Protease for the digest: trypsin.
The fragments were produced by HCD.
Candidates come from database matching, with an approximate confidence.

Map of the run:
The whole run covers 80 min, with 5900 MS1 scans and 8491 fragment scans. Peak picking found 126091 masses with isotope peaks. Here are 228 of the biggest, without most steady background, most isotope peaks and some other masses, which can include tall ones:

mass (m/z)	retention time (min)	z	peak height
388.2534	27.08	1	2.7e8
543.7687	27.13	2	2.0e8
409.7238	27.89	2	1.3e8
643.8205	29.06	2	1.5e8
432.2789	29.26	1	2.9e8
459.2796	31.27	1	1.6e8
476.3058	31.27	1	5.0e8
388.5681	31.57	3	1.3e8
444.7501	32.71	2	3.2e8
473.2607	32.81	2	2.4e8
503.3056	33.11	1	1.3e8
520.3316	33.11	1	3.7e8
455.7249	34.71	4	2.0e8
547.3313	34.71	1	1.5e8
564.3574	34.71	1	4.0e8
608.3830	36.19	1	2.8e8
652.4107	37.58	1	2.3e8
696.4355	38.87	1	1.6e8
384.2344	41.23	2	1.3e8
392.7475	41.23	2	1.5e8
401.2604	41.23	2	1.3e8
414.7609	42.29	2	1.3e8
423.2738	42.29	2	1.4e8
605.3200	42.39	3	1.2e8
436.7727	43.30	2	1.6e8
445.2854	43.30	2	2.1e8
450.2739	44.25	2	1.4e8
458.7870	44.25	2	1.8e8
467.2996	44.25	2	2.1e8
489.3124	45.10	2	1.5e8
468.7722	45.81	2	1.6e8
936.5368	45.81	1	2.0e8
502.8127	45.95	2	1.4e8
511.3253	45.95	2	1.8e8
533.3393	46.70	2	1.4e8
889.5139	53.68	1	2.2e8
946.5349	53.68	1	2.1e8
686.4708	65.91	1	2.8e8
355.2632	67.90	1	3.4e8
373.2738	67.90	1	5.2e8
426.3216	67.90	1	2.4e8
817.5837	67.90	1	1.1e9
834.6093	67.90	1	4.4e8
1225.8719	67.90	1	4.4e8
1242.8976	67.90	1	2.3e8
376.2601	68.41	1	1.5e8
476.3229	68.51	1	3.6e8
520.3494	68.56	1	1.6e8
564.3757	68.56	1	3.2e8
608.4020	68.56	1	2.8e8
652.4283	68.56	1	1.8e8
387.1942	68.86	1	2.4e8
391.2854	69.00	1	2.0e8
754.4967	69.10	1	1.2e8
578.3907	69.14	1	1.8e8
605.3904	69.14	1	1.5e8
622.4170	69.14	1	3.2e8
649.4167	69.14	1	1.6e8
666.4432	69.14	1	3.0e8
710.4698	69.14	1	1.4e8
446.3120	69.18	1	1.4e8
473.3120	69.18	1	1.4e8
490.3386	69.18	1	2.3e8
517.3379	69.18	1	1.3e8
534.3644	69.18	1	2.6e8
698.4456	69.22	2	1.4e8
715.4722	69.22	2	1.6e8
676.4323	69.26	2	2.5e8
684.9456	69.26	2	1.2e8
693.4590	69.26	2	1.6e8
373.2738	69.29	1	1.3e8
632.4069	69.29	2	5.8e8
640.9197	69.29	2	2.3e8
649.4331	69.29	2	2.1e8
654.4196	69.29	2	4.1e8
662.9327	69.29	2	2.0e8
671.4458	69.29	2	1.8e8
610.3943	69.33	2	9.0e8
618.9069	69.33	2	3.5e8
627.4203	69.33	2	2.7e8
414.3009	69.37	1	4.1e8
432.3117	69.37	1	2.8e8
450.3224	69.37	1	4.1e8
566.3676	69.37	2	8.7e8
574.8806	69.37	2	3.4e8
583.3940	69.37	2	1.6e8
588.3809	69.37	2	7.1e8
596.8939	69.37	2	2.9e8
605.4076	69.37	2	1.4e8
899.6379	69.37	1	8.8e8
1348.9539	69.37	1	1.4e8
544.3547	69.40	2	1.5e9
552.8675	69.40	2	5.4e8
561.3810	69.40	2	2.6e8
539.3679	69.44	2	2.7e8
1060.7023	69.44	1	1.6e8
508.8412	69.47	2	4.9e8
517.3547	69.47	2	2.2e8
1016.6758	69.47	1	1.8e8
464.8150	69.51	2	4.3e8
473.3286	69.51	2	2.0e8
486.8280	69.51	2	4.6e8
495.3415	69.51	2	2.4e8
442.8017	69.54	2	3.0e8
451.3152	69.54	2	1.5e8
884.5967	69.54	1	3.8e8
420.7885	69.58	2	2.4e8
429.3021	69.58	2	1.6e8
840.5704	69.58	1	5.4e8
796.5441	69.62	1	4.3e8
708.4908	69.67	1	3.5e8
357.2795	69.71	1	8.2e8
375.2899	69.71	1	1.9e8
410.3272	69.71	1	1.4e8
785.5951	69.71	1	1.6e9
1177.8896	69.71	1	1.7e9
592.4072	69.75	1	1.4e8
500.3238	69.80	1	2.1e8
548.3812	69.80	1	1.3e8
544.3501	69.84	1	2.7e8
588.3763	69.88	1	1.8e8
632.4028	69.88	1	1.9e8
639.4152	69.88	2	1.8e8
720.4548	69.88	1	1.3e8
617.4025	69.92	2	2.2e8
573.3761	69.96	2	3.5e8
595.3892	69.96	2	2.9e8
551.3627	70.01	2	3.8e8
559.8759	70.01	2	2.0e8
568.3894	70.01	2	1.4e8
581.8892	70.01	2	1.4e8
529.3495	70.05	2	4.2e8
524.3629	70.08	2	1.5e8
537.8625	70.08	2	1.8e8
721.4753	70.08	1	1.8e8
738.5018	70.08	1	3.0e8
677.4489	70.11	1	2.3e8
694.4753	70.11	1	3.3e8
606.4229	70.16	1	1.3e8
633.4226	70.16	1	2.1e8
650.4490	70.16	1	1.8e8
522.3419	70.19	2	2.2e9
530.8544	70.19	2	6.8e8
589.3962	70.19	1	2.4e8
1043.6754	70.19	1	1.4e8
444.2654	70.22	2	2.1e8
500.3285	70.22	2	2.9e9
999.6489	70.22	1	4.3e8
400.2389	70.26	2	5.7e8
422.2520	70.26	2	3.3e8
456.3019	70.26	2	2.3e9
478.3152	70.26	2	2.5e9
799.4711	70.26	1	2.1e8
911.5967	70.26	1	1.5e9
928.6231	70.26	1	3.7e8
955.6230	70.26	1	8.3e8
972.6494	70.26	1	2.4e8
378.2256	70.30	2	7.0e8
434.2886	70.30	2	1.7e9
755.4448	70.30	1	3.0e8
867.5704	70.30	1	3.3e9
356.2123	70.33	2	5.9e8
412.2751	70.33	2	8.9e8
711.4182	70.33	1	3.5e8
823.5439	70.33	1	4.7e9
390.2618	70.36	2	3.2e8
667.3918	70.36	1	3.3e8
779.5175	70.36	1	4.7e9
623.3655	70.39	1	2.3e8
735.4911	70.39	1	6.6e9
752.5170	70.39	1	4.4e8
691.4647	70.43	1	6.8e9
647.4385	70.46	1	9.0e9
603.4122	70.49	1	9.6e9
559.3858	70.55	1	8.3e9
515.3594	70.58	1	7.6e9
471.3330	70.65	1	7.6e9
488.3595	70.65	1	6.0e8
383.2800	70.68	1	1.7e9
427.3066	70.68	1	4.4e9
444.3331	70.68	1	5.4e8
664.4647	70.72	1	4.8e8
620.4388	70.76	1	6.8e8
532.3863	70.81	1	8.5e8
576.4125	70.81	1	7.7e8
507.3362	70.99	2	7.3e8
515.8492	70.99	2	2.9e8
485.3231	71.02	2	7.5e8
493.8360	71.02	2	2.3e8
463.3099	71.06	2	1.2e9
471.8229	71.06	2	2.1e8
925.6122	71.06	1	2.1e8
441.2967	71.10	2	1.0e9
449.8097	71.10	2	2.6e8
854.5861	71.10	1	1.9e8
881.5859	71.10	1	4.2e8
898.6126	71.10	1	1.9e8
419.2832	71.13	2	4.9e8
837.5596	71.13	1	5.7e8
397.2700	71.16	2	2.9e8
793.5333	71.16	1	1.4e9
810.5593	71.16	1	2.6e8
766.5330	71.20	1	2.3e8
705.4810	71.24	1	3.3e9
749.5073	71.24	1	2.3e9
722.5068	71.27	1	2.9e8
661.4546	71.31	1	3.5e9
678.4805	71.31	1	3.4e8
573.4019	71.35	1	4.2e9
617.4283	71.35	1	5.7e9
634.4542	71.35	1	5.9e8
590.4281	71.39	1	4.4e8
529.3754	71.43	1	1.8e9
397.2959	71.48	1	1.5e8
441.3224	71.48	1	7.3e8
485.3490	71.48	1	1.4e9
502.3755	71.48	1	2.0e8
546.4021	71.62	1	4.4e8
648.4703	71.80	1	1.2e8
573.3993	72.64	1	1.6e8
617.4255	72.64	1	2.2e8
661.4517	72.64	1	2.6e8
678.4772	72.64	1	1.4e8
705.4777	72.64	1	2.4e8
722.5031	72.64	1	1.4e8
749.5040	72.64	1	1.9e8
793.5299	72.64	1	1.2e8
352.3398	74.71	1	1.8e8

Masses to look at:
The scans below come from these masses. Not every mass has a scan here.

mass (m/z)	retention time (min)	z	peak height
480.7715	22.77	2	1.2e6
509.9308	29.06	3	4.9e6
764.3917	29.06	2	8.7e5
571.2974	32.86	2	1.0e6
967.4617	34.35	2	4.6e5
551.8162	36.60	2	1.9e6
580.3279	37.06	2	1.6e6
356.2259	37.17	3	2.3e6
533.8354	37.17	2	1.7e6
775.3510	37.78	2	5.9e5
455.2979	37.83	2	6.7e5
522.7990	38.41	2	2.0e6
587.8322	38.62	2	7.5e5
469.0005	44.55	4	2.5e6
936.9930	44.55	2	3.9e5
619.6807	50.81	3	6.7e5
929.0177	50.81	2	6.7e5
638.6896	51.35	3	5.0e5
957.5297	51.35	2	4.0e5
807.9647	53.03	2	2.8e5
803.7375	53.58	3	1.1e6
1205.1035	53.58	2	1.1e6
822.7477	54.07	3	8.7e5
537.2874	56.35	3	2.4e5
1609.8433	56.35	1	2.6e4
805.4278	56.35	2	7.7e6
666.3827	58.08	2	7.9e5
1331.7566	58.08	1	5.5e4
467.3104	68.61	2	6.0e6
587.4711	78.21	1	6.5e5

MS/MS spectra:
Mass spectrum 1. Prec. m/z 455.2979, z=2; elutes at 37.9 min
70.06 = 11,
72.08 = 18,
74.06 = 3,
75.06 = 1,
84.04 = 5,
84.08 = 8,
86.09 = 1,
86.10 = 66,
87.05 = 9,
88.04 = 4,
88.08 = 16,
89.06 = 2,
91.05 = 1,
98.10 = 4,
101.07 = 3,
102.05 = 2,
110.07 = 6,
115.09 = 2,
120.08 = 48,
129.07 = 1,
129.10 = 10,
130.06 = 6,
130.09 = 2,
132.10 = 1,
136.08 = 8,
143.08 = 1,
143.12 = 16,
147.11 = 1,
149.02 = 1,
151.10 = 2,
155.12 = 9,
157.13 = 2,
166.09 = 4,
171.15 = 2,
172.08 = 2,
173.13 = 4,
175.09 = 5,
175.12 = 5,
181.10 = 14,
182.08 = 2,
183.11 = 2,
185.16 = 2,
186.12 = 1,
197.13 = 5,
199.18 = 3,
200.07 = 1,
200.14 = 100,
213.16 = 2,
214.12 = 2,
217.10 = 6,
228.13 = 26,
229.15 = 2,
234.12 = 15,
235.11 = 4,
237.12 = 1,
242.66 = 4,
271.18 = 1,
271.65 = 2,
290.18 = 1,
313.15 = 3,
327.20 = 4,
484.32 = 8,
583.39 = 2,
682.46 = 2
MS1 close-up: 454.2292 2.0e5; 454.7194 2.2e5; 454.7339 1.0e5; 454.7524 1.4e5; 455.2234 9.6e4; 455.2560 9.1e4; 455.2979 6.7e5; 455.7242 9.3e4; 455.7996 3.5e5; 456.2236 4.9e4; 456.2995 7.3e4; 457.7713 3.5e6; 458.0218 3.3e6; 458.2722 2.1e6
Ranking: no confident match

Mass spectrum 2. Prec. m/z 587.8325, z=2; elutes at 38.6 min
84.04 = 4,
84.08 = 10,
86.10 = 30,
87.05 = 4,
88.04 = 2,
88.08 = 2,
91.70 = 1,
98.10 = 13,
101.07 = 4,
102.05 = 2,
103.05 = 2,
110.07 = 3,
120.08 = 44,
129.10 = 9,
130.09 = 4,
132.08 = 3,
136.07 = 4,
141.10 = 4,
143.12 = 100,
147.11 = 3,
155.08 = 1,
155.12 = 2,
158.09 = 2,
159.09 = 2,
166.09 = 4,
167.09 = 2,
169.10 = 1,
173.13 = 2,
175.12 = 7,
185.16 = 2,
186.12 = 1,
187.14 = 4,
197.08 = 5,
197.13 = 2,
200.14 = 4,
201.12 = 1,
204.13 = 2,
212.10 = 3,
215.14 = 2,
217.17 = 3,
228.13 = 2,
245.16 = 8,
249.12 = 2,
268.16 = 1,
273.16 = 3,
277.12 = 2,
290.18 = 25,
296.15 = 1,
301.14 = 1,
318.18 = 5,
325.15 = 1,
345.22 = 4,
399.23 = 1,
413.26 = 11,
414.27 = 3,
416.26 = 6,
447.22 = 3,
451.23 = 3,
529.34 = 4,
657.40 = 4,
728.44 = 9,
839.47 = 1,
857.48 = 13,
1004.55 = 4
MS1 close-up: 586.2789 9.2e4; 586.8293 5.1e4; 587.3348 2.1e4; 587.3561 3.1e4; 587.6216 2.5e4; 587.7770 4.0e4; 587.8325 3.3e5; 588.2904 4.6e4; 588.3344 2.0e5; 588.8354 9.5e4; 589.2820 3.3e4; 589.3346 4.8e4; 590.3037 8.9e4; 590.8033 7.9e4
Ranking:
#1 [Carbamidomethyl]-IFEAQIAGLR (85%)
Explained peaks: 175.12 y1, 345.22 y3, 416.26 y4, 529.34 y5, 657.40 y6, 728.44 y7, 857.48 y8, 1004.55 y9, 318.18 b2, 447.22 b3, 158.09 y1-NH3, 399.23 y4-NH3, 839.47 y8-H2O, 143.12 a1, 290.18 a2, 249.12 int(FE-CO), 277.12 int(FE), 84.04 Imm-E-H2O, 86.10 Imm-L/I, 101.07 Imm-Q, 102.05 Imm-E, 120.08 Imm-F

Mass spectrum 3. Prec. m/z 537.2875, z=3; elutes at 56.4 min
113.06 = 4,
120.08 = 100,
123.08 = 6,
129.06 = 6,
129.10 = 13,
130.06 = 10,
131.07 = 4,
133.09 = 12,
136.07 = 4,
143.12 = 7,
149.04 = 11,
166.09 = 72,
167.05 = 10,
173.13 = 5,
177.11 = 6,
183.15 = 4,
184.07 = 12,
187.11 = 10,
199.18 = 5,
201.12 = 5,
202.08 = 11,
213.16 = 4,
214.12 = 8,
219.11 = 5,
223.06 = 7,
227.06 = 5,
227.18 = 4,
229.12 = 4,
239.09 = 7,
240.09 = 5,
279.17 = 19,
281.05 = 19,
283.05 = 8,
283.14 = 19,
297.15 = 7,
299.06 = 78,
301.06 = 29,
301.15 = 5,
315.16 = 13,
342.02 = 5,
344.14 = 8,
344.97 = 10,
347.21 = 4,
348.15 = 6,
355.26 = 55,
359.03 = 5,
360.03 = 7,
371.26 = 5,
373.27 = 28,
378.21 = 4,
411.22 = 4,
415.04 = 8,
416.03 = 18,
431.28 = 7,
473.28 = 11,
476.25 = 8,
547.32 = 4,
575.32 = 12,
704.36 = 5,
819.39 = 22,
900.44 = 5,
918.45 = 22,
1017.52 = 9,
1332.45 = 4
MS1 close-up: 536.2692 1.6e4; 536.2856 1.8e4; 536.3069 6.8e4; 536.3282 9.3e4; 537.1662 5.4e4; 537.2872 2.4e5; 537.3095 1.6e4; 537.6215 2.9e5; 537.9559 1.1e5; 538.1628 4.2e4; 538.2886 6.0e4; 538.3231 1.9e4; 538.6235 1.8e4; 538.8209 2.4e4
Ranking:
#1 KFAEVEDVVNSILF (99%)
Explained peaks: 166.09 y1, 279.17 y2, 347.21 b3, 476.25 b4, 575.32 b5, 704.36 b6, 819.39 b7, 918.45 b8, 1017.52 b9, 900.44 b8-H2O, 547.32 a5, 283.14 int(VNS-H2O), 297.15 int(NSI-H2O), 301.15 int(VNS), 315.16 int(NSI), 344.14 int(VED), 348.15 int(FAE), 120.08 Imm-F

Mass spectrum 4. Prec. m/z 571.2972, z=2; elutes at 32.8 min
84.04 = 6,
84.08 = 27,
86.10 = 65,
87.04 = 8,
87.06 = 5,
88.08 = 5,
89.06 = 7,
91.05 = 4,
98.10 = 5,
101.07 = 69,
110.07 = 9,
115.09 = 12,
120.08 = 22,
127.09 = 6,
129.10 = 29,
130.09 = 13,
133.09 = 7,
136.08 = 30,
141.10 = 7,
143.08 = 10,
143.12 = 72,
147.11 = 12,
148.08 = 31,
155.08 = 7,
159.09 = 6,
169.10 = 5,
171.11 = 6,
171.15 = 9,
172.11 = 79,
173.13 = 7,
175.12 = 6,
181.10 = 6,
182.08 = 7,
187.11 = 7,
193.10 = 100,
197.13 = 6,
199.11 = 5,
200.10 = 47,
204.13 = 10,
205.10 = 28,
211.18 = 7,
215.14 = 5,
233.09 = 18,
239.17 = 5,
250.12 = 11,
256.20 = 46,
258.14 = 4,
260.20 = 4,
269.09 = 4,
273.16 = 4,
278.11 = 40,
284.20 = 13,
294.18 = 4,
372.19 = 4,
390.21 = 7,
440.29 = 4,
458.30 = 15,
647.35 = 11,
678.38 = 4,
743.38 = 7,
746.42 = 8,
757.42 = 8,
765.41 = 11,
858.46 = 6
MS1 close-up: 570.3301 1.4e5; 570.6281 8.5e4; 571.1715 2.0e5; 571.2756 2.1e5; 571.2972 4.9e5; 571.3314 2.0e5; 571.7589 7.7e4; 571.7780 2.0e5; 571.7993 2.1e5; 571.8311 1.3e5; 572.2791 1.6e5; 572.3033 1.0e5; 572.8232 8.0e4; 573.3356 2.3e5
Ranking:
#1 [Carbamidomethyl]-YGVSGYPTLK (70%)
Explained peaks: 147.11 y1, 260.20 y2, 458.30 y4, 678.38 y6, 765.41 y7, 278.11 b2, 129.10 y1-H2O, 130.09 y1-NH3, 440.29 y4-H2O, 193.10 a1, 250.12 a2, 84.08 Imm-K-NH3, 86.10 Imm-L/I, 136.08 Imm-Y

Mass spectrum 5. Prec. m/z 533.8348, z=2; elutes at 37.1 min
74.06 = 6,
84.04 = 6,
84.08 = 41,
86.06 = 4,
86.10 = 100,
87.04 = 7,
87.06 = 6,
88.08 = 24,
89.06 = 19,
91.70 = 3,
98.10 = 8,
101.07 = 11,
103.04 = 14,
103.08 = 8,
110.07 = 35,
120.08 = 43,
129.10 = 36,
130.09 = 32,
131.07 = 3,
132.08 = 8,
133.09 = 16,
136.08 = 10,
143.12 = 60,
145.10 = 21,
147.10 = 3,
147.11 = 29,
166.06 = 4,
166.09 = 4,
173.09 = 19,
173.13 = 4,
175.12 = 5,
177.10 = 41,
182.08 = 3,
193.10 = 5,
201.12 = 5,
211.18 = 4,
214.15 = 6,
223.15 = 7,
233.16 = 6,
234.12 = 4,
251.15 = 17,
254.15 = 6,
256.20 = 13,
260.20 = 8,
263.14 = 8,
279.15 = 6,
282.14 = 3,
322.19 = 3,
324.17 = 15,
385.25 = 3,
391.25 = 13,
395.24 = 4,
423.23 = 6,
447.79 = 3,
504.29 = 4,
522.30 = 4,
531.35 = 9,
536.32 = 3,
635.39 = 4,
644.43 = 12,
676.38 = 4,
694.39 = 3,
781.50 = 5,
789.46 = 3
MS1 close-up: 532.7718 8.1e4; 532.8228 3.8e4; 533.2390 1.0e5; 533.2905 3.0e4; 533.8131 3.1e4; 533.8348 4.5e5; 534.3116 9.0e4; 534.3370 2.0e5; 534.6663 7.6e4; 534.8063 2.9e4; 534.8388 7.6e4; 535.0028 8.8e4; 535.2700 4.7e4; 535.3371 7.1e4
Ranking:
#1 TALHLASLIK (99%)
Explained peaks: 147.11 y1, 260.20 y2, 531.35 y5, 644.43 y6, 781.50 y7, 391.25 y7(2+), 447.79 y8(2+), 173.09 b2, 423.23 b4, 536.32 b5, 694.39 b7, 129.10 y1-H2O, 130.09 y1-NH3, 676.38 b7-H2O, 789.46 b8-H2O, 395.24 b8-H2O(2+), 74.06 a1, 145.10 a2, 322.19 int(ALH), 385.25 int(LASL), 84.08 Imm-K-NH3, 86.10 Imm-L/I, 110.07 Imm-H

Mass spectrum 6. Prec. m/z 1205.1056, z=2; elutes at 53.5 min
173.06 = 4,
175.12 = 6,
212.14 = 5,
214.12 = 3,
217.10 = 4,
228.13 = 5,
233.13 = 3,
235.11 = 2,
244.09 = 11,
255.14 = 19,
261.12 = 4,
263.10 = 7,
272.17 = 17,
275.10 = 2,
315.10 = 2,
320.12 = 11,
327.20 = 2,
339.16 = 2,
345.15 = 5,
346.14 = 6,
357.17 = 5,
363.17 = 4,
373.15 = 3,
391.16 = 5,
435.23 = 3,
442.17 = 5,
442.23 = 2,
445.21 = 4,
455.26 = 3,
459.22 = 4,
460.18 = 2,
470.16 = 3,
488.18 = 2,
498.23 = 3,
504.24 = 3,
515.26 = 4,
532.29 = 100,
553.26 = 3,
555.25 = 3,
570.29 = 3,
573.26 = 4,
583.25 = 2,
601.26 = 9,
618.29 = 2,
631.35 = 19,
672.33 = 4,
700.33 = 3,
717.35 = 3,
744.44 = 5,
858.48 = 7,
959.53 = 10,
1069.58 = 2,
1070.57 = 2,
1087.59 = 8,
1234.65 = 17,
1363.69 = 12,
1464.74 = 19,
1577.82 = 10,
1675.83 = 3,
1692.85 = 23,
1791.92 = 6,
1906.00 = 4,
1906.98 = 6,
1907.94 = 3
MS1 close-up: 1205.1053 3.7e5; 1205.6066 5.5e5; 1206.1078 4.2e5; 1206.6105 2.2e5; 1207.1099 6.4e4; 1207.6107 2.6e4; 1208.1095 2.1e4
Ranking:
#1 FDGALNVDLTEFQTNLVPYPR (99%)
Explained peaks: 175.12 y1, 272.17 y2, 435.23 y3, 532.29 y4, 631.35 y5, 744.44 y6, 858.48 y7, 959.53 y8, 1087.59 y9, 1234.65 y10, 1363.69 y11, 1464.74 y12, 1577.82 y13, 1692.85 y14, 1791.92 y15, 263.10 b2, 320.12 b3, 391.16 b4, 504.24 b5, 618.29 b6, 717.35 b7, 255.14 y2-NH3, 515.26 y4-NH3, 1069.58 y9-H2O, 1070.57 y9-NH3, 1675.83 y14-NH3, 373.15 b4-H2O, 601.26 b6-NH3, 700.33 b7-NH3, 235.11 a2, 363.17 a4, 173.06 int(DG), 214.12 int(NV), 228.13 int(LN), 233.13 int(PY-CO), 244.09 int(DGA), 261.12 int(PY), 327.20 int(LNV), 357.17 int(DGAL), 442.23 int(LNVD)

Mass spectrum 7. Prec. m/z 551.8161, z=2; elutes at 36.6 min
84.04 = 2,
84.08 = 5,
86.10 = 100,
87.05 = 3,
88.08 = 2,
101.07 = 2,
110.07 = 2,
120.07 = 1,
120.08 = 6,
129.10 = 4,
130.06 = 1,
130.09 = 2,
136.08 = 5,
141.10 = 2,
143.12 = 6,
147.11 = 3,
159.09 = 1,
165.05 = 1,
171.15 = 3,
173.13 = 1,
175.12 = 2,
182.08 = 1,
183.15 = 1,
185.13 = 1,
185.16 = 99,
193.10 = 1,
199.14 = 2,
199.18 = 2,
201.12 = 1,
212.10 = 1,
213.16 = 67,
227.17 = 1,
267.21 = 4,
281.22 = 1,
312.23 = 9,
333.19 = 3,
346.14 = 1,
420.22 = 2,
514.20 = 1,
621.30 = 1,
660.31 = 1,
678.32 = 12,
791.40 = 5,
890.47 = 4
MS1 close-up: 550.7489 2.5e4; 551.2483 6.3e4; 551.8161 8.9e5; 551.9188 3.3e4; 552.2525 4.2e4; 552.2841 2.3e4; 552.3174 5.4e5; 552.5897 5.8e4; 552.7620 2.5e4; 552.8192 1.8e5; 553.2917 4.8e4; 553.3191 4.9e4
Ranking:
#1 IVVLGSNSWK (99%)
Explained peaks: 147.11 y1, 333.19 y2, 420.22 y3, 621.30 y5, 678.32 y6, 791.40 y7, 890.47 y8, 213.16 b2, 312.23 b3, 129.10 y1-H2O, 130.09 y1-NH3, 660.31 y6-H2O, 185.16 a2, 171.15 int(VV-CO), 199.14 int(VV), 346.14 int(GSNS), 84.08 Imm-K-NH3, 86.10 Imm-L/I, 87.05 Imm-N, 159.09 Imm-W

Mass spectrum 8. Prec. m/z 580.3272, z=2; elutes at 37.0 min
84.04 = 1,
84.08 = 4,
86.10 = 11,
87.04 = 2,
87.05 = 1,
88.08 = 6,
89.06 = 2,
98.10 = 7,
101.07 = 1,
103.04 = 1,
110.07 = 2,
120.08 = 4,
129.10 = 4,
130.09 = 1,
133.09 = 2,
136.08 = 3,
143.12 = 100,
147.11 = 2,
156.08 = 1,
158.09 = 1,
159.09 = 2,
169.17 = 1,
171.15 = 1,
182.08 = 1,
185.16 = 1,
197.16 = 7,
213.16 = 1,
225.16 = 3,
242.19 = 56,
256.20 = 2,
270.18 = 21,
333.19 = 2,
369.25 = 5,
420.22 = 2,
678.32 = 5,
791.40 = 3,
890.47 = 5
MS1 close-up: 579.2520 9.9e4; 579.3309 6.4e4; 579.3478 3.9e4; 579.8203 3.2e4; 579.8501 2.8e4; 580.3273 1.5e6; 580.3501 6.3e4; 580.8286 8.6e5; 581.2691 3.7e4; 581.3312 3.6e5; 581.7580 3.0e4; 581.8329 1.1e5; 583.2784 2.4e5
Relative to scan 7, the neutral mass is about 57.02 Da heavier. Shared peaks include scan 7's y1, y2, y3, y6, y7 and y8. Moved by the same mass: that scan's b2 to 270.18, b3 to 369.25.
Ranking:
#1 [Carbamidomethyl]-IVVLGSNSWK (75%)
Explained peaks: 147.11 y1, 333.19 y2, 420.22 y3, 678.32 y6, 791.40 y7, 890.47 y8, 270.18 b2, 369.25 b3, 129.10 y1-H2O, 130.09 y1-NH3, 143.12 a1, 242.19 a2, 185.16 int(VL-CO), 213.16 int(VL), 84.08 Imm-K-NH3, 86.10 Imm-L/I, 87.05 Imm-N, 159.09 Imm-W

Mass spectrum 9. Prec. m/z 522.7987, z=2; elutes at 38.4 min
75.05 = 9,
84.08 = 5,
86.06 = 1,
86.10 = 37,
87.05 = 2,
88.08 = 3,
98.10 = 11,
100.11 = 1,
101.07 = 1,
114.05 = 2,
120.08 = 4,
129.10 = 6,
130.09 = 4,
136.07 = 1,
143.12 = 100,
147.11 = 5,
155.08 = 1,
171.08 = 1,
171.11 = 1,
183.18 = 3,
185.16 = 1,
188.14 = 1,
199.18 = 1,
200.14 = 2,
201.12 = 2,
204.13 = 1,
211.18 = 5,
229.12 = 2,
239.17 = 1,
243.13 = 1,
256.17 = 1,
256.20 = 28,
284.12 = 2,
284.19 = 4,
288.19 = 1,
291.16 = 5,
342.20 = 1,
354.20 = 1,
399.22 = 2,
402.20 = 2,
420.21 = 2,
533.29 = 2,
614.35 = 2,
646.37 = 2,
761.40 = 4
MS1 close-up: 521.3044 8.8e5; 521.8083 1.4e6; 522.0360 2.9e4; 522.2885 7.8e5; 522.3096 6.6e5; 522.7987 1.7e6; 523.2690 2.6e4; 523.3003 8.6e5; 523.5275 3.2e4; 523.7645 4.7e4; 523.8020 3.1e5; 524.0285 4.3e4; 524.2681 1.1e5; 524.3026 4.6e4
Ranking:
#1 [Carbamidomethyl]-ILDLIESGK (90%)
Explained peaks: 147.11 y1, 204.13 y2, 291.16 y3, 420.21 y4, 533.29 y5, 646.37 y6, 761.40 y7, 171.11 b1, 284.19 b2, 399.22 b3, 129.10 y1-H2O, 130.09 y1-NH3, 402.20 y4-H2O, 143.12 a1, 256.20 a2, 201.12 int(LD-CO), 229.12 int(LD), 243.13 int(IE), 342.20 int(LDL), 84.08 Imm-K-NH3, 86.10 Imm-L/I

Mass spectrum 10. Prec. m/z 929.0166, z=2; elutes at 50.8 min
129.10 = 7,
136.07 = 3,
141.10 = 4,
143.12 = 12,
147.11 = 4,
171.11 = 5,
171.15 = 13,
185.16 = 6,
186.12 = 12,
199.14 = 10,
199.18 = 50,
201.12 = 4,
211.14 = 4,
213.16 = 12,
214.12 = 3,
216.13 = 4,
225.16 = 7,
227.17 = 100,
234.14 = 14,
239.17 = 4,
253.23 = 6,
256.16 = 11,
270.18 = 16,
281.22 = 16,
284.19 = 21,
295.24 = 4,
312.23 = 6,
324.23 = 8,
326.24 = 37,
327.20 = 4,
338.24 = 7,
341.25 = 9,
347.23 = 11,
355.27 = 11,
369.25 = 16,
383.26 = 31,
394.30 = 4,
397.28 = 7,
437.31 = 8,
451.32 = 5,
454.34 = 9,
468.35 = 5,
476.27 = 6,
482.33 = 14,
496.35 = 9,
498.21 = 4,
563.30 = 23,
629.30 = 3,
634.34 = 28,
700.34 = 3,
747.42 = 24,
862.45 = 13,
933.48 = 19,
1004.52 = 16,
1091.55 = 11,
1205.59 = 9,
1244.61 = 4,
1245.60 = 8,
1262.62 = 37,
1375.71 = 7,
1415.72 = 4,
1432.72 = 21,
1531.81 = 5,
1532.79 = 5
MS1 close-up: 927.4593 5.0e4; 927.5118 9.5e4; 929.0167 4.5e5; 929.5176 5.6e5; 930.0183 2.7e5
Ranking:
#1 ILVVGIGNSAADIASELSK (99%)
Explained peaks: 147.11 y1, 234.14 y2, 347.23 y3, 476.27 y4, 563.30 y5, 634.34 y6, 747.42 y7, 862.45 y8, 933.48 y9, 1004.52 y10, 1091.55 y11, 1205.59 y12, 1262.62 y13, 1375.71 y14, 1432.72 y15, 227.17 b2, 326.24 b3, 482.33 b5, 129.10 y1-H2O, 216.13 y2-H2O, 1244.61 y13-H2O, 1245.60 y13-NH3, 199.18 a2, 454.34 a5, 143.12 int(GI-CO), 171.11 int(GI), 171.15 int(VV-CO), 185.16 int(LV-CO), 199.14 int(VV), 201.12 int(LS), 213.16 int(LV), 256.16 int(VVG), 270.18 int(VGI), 312.23 int(LVV), 327.20 int(VGIG), 369.25 int(LVVG)

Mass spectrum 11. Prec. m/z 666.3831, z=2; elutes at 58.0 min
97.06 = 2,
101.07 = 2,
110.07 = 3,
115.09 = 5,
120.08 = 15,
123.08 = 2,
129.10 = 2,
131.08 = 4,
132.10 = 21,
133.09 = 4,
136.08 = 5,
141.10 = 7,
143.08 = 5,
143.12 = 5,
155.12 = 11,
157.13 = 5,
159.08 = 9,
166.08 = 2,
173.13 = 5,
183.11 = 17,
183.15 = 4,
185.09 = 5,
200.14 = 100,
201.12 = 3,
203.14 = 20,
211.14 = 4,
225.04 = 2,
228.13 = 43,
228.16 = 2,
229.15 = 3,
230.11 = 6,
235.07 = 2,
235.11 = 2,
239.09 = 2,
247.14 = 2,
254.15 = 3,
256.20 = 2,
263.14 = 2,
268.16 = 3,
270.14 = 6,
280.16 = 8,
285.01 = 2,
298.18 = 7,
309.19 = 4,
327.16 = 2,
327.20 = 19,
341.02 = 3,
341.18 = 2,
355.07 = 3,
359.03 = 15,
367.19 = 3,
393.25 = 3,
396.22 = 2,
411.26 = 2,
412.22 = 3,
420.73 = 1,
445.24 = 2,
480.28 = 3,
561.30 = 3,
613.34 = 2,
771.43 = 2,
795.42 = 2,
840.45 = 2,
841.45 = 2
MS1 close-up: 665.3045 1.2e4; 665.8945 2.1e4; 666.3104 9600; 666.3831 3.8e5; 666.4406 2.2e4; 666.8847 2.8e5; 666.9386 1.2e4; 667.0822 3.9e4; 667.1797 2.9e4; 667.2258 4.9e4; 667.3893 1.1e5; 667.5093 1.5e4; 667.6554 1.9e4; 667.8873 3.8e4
Ranking:
#1 NIVFSPLSISAAL (99%)
Explained peaks: 132.10 y1, 203.14 y2, 228.13 b2, 327.20 b3, 561.30 b5, 309.19 b3-H2O, 840.45 b8-H2O, 200.14 a2, 115.09 int(AA-CO), 131.08 int(SA-CO), 143.08 int(AA), 159.08 int(SA), 173.13 int(LS-CO), 183.11 int(LS-H2O), 183.15 int(PL-CO), 185.09 int(SP), 201.12 int(LS), 211.14 int(PL), 230.11 int(SAA), 235.11 int(FS), 247.14 int(VF), 280.16 int(SPL-H2O), 298.18 int(SPL), 411.26 int(PLSI), 445.24 int(FSPL), 120.08 Imm-F

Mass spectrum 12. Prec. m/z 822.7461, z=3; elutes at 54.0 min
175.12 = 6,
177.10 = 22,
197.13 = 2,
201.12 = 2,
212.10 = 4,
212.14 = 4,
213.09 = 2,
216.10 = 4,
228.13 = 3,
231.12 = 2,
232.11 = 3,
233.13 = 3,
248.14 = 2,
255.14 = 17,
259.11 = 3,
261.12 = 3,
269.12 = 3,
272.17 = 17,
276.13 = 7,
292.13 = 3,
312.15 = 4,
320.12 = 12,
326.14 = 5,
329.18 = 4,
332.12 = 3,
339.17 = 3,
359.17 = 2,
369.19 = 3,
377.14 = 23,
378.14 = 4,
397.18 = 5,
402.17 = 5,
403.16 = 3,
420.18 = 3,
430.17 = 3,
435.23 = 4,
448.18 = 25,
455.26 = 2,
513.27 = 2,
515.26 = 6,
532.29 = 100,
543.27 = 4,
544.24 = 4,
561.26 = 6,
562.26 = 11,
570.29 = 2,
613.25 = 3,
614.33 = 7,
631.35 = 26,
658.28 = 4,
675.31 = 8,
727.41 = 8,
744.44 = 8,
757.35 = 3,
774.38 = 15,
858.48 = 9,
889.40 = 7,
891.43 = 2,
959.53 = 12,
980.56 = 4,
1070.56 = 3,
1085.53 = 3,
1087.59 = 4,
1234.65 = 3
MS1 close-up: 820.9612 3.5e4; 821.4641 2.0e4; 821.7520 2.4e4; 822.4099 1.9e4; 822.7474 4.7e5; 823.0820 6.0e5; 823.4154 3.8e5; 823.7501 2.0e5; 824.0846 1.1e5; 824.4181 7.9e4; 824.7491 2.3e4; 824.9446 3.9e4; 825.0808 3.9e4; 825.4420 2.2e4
Compared with scan 6, the neutral mass is about 57.02 Da heavier. Recurring here: scan 6's y3, y4, y5, y6, y7, y8, y9 and y10. Moved by the same mass: that scan's b2 to 320.12, b3 to 377.14, b4 to 448.18, b5 to 561.26, b6 to 675.31.
Ranking:
#1 [Carbamidomethyl]-FDGALNVDLTEFQTNLVPYPR (70%)
Explained peaks: 175.12 y1, 272.17 y2, 435.23 y3, 532.29 y4, 631.35 y5, 744.44 y6, 858.48 y7, 959.53 y8, 1087.59 y9, 1234.65 y10, 320.12 b2, 377.14 b3, 448.18 b4, 561.26 b5, 675.31 b6, 774.38 b7, 889.40 b8, 255.14 y2-NH3, 515.26 y4-NH3, 727.41 y6-NH3, 1070.56 y9-NH3, 430.17 b4-H2O, 658.28 b6-NH3, 757.35 b7-NH3, 1085.53 b10-H2O, 177.10 a1, 292.13 a2, 420.18 a4, 197.13 int(VP), 216.10 int(TN), 228.13 int(LN), 233.13 int(PY-CO), 248.14 int(FQ-CO), 261.12 int(PY), 276.13 int(FQ), 329.18 int(TNL)

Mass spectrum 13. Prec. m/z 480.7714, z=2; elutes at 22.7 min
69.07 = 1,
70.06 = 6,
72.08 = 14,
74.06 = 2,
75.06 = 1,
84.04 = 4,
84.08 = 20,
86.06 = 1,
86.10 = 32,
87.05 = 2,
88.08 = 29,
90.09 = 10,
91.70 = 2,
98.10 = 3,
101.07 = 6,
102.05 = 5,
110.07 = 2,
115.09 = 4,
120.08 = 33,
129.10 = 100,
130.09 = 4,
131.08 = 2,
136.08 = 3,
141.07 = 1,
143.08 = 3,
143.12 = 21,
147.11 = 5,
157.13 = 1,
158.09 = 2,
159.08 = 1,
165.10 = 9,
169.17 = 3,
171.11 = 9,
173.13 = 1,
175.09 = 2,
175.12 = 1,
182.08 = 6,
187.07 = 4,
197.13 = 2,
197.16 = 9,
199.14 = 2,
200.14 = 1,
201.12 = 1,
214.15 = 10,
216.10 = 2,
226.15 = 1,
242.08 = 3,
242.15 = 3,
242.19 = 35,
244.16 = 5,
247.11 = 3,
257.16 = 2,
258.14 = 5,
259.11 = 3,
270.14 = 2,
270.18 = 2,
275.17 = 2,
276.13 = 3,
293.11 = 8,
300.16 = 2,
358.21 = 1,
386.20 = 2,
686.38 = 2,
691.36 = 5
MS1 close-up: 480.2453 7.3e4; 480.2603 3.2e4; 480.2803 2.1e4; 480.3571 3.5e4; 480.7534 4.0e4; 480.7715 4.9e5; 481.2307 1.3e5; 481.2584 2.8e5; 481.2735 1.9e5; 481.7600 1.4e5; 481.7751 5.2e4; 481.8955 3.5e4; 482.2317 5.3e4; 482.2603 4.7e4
Ranking: no confident match

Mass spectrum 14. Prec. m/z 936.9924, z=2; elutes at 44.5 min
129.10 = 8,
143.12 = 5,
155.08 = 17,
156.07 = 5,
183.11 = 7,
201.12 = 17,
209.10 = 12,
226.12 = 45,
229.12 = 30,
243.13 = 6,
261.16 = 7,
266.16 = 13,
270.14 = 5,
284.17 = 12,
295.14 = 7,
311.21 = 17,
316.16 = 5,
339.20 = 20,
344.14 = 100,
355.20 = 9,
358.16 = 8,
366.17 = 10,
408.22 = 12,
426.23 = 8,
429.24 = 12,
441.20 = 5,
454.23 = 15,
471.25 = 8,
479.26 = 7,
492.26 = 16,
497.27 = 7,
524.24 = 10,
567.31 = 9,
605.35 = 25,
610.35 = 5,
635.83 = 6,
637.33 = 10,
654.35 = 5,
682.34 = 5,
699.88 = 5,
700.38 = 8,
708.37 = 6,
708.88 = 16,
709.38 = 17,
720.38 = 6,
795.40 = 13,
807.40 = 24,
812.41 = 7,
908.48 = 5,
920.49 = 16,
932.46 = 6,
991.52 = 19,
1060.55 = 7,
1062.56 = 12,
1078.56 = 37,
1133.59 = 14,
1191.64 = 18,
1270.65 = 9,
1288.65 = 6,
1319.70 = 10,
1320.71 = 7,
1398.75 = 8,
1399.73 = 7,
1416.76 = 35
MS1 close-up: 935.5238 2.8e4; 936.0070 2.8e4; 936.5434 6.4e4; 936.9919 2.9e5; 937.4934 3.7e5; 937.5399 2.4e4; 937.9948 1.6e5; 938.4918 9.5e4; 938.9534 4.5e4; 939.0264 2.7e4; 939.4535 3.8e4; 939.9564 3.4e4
Ranking:
#1 LDDLPGALSALSDLHAHK (99%)
Explained peaks: 284.17 y2, 355.20 y3, 492.26 y4, 605.35 y5, 720.38 y6, 807.40 y7, 920.49 y8, 991.52 y9, 1078.56 y10, 1191.64 y11, 1319.70 y13, 1416.76 y14, 708.88 y14(2+), 229.12 b2, 344.14 b3, 682.34 b7, 129.10 y1-H2O, 266.16 y2-H2O, 1060.55 y10-H2O, 1398.75 y14-H2O, 1399.73 y14-NH3, 699.88 y14-H2O(2+), 201.12 a2, 155.08 int(PG), 209.10 int(HA), 226.12 int(PGA), 339.20 int(LPGA), 366.17 int(DLH), 426.23 int(PGALS), 441.20 int(DDLP), 497.27 int(PGALSA), 700.38 y14-H2O(2+) 13C, 709.38 y14(2+) 13C

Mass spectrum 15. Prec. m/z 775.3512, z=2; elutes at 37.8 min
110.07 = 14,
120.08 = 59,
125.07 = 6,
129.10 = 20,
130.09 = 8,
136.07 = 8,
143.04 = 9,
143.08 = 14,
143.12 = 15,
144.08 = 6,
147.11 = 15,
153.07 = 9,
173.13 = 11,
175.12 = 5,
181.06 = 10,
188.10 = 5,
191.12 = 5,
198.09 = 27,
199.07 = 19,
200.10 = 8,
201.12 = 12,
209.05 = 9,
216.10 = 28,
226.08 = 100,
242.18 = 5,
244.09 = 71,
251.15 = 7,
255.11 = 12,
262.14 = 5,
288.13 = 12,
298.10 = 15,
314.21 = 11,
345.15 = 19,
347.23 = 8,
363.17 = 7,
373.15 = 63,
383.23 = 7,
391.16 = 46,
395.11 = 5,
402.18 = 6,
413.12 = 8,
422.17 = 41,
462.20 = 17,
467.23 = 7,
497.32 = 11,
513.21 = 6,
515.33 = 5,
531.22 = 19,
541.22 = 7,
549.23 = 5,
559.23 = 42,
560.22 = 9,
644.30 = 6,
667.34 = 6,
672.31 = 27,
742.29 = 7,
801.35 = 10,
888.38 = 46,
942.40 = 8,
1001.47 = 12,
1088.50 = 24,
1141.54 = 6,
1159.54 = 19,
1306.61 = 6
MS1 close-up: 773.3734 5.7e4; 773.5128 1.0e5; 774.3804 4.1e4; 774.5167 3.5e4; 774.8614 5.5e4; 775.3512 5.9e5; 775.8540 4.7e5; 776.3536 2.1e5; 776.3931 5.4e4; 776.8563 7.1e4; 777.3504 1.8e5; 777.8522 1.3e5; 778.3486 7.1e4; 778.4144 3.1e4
Ranking:
#1 [Carbamidomethyl]-GTFADLSELHC[Carbamidomethyl]DK (45%)
Explained peaks: 147.11 y1, 262.14 y2, 422.17 y3, 559.23 y4, 672.31 y5, 801.35 y6, 888.38 y7, 1001.47 y8, 216.10 b2, 363.17 b3, 549.23 b5, 129.10 y1-H2O, 130.09 y1-NH3, 541.22 y4-H2O, 198.09 b2-H2O, 345.15 b3-H2O, 531.22 b5-H2O, 644.30 b6-H2O, 188.10 a2, 413.12 int(HC[Carbamidomethyl]D), 467.23 int(SELH), 110.07 Imm-H, 120.08 Imm-F

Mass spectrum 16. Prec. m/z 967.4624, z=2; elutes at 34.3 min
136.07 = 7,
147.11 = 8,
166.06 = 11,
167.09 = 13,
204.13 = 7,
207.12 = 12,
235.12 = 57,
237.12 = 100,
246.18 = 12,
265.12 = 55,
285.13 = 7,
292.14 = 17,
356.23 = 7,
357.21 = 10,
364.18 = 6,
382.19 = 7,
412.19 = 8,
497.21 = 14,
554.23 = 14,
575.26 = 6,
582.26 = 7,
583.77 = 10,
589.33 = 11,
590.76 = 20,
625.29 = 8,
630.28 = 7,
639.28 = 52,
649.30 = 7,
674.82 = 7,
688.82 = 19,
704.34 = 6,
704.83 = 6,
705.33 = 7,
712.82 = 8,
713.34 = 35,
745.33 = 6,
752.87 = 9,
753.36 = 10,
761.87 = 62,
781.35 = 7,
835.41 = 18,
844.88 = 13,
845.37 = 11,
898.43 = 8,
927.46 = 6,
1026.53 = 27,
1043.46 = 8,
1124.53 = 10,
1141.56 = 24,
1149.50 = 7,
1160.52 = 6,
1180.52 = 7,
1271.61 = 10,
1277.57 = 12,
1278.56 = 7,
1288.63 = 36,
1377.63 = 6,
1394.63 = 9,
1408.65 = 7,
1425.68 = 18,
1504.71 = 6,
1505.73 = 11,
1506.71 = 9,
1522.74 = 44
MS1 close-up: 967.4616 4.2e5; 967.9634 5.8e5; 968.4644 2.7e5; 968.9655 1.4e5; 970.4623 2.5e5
Ranking:
#1 TYFPHFDVSH[Carbamidomethyl]GSAQVKG (70%)
Explained peaks: 204.13 y2, 589.33 y6, 927.46 y9, 1026.53 y10, 1141.56 y11, 1288.63 y12, 1425.68 y13, 713.34 y13(2+), 1522.74 y14, 761.87 y14(2+), 835.41 y15(2+), 265.12 b2, 412.19 b3, 1124.53 y11-NH3, 1271.61 y12-NH3, 1408.65 y13-NH3, 704.34 y13-H2O(2+), 704.83 y13-NH3(2+), 1504.71 y14-H2O, 752.87 y14-H2O(2+), 753.36 y14-NH3(2+), 237.12 a2, 207.12 int(PH-CO), 235.12 int(PH), 285.13 int(HF), 356.23 int(QVK), 382.19 int(FPH), 497.21 int(PHFD), 136.07 Imm-Y, 705.33 y13-NH3(2+) 13C

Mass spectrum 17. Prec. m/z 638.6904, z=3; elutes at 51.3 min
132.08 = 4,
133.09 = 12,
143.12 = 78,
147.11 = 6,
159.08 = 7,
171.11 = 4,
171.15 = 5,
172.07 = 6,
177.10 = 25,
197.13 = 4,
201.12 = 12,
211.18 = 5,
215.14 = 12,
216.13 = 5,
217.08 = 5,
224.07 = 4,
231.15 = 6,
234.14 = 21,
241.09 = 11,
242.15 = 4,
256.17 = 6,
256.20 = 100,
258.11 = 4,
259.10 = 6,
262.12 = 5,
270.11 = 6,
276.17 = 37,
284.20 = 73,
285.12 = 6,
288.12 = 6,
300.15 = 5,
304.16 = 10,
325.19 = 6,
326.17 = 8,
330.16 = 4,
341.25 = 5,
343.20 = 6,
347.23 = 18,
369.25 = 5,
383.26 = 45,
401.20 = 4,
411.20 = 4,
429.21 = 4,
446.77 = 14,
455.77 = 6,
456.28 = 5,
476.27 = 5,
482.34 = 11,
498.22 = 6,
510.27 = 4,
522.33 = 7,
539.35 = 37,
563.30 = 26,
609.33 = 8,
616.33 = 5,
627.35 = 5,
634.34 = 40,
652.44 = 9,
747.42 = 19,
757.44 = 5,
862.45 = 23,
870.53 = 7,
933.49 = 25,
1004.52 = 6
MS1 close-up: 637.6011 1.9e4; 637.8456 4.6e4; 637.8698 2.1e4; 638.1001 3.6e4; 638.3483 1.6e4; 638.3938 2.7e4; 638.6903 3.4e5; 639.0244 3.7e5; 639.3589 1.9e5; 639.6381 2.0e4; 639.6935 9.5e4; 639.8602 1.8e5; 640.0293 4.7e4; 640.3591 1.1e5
Against scan 10, the neutral mass is about 57.03 Da heavier. Shared peaks include that scan's y3, y4, y5, y6, y7, y8, y9 and y10. Moved by the same mass: scan 10's b3 to 383.26, b5 to 539.35.
Ranking:
#1 [Carbamidomethyl]-ILVVGIGNSAADIASELSK (90%)
Explained peaks: 147.11 y1, 234.14 y2, 347.23 y3, 476.27 y4, 563.30 y5, 634.34 y6, 747.42 y7, 862.45 y8, 933.49 y9, 1004.52 y10, 171.11 b1, 284.20 b2, 383.26 b3, 482.34 b4, 539.35 b5, 652.44 b6, 216.13 y2-H2O, 616.33 y6-H2O, 143.12 a1, 256.20 a2, 159.08 int(SA), 172.07 int(GN), 201.12 int(LS), 217.08 int(SE), 241.09 int(GNS-H2O), 256.17 int(VVG), 258.11 int(AAD), 259.10 int(GNS), 270.11 int(ASE-H2O), 288.12 int(ASE), 300.15 int(ADI), 330.16 int(SEL), 369.25 int(LVVG), 401.20 int(IASE)

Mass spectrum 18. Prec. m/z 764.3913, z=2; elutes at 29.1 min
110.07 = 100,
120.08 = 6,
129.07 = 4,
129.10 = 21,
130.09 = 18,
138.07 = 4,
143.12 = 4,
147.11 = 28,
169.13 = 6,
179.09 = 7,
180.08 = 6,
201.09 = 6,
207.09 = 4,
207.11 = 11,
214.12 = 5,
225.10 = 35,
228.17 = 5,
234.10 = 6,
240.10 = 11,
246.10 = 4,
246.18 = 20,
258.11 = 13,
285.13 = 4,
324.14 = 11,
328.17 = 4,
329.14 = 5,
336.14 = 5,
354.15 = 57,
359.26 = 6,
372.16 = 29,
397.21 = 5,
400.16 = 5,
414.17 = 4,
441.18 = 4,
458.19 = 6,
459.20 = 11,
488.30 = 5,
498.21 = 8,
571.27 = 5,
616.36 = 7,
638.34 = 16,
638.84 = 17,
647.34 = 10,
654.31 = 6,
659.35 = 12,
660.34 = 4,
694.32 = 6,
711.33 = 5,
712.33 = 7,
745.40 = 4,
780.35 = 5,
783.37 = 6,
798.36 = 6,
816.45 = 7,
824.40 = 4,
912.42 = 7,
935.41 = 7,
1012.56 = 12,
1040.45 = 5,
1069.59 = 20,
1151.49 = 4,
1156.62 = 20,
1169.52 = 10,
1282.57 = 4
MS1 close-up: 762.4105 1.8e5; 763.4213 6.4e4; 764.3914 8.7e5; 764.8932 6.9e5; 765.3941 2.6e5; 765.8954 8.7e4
Ranking:
#1 SFHSGPVAEQEIVK (99%)
Explained peaks: 147.11 y1, 246.18 y2, 359.26 y3, 488.30 y4, 616.36 y5, 745.40 y6, 816.45 y7, 1012.56 y9, 1069.59 y10, 1156.62 y11, 647.34 y12(2+), 372.16 b3, 459.20 b4, 712.33 b7, 783.37 b8, 912.42 b9, 1169.52 b11, 129.10 y1-H2O, 130.09 y1-NH3, 228.17 y2-H2O, 638.34 y12-H2O(2+), 354.15 b3-H2O, 441.18 b4-H2O, 498.21 b5-H2O, 694.32 b7-H2O, 207.11 a2, 201.09 int(AE), 207.09 int(HS-H2O), 225.10 int(HS), 240.10 int(EQ-H2O), 258.11 int(EQ), 285.13 int(FH), 329.14 int(AEQ), 397.21 int(PVAE), 458.19 int(AEQE), 654.31 int(PVAEQE), 110.07 Imm-H, 120.08 Imm-F, 638.84 y12-H2O(2+) 13C

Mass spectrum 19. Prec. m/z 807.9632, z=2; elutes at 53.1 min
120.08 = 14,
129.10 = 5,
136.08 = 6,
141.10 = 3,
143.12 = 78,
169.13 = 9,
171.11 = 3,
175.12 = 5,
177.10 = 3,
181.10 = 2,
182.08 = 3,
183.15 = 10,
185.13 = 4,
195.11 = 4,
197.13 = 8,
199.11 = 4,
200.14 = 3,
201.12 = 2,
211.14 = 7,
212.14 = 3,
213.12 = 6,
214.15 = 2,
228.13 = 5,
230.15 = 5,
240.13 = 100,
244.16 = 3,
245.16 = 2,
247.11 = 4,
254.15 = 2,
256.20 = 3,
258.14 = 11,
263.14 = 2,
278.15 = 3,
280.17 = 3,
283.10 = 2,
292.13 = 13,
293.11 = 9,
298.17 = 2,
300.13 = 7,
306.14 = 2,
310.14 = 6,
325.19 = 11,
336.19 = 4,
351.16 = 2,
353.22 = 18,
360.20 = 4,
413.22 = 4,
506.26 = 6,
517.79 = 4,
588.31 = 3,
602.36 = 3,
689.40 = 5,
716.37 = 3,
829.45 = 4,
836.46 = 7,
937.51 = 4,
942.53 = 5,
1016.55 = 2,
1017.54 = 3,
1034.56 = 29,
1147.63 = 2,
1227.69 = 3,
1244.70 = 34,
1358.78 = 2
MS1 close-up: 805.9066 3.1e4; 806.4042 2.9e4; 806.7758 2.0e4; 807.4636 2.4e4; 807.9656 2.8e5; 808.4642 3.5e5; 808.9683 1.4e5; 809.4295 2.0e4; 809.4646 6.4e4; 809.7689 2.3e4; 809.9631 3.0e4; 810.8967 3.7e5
Ranking:
#1 [Carbamidomethyl]-ISLPLPTFSSLNLR (90%)
Explained peaks: 175.12 y1, 602.36 y5, 689.40 y6, 836.46 y7, 937.51 y8, 1034.56 y9, 517.79 y9(2+), 1147.63 y10, 1244.70 y11, 171.11 b1, 258.14 b2, 1016.55 y9-H2O, 1017.54 y9-NH3, 240.13 b2-H2O, 353.22 b3-H2O, 143.12 a1, 230.15 a2, 181.10 int(PT-H2O), 183.15 int(LP-CO), 199.11 int(PT), 200.14 int(LN-CO), 201.12 int(SL), 211.14 int(LP), 228.13 int(LN), 280.17 int(SLP-H2O), 298.17 int(SLP), 120.08 Imm-F

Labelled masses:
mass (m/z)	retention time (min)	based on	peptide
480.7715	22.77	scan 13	unassigned
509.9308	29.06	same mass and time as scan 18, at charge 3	SFHSGPVAEQEIVK
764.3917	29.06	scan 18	SFHSGPVAEQEIVK
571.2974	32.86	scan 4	[Carbamidomethyl]-YGVSGYPTLK (uncertain)
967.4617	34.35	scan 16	TYFPHFDVSH[Carbamidomethyl]GSAQVKG (uncertain)
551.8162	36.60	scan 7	IVVLGSNSWK
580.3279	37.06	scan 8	[Carbamidomethyl]-IVVLGSNSWK (uncertain)
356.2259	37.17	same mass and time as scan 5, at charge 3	TALHLASLIK
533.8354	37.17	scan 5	TALHLASLIK
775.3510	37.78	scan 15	[Carbamidomethyl]-GTFADLSELHC[Carbamidomethyl]DK (only a guess)
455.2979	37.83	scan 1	unassigned
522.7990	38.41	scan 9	[Carbamidomethyl]-ILDLIESGK
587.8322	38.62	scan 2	[Carbamidomethyl]-IFEAQIAGLR
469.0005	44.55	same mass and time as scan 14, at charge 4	LDDLPGALSALSDLHAHK
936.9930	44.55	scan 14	LDDLPGALSALSDLHAHK
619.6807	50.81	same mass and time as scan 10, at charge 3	ILVVGIGNSAADIASELSK
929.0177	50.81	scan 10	ILVVGIGNSAADIASELSK
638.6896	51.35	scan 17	[Carbamidomethyl]-ILVVGIGNSAADIASELSK
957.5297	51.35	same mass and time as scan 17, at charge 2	[Carbamidomethyl]-ILVVGIGNSAADIASELSK
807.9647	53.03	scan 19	[Carbamidomethyl]-ISLPLPTFSSLNLR
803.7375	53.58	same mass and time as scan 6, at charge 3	FDGALNVDLTEFQTNLVPYPR
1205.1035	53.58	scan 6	FDGALNVDLTEFQTNLVPYPR
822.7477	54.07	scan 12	[Carbamidomethyl]-FDGALNVDLTEFQTNLVPYPR (uncertain)
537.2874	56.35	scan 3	KFAEVEDVVNSILF
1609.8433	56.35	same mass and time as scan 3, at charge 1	KFAEVEDVVNSILF
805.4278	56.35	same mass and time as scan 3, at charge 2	KFAEVEDVVNSILF
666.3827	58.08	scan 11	NIVFSPLSISAAL
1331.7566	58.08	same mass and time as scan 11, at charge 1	NIVFSPLSISAAL
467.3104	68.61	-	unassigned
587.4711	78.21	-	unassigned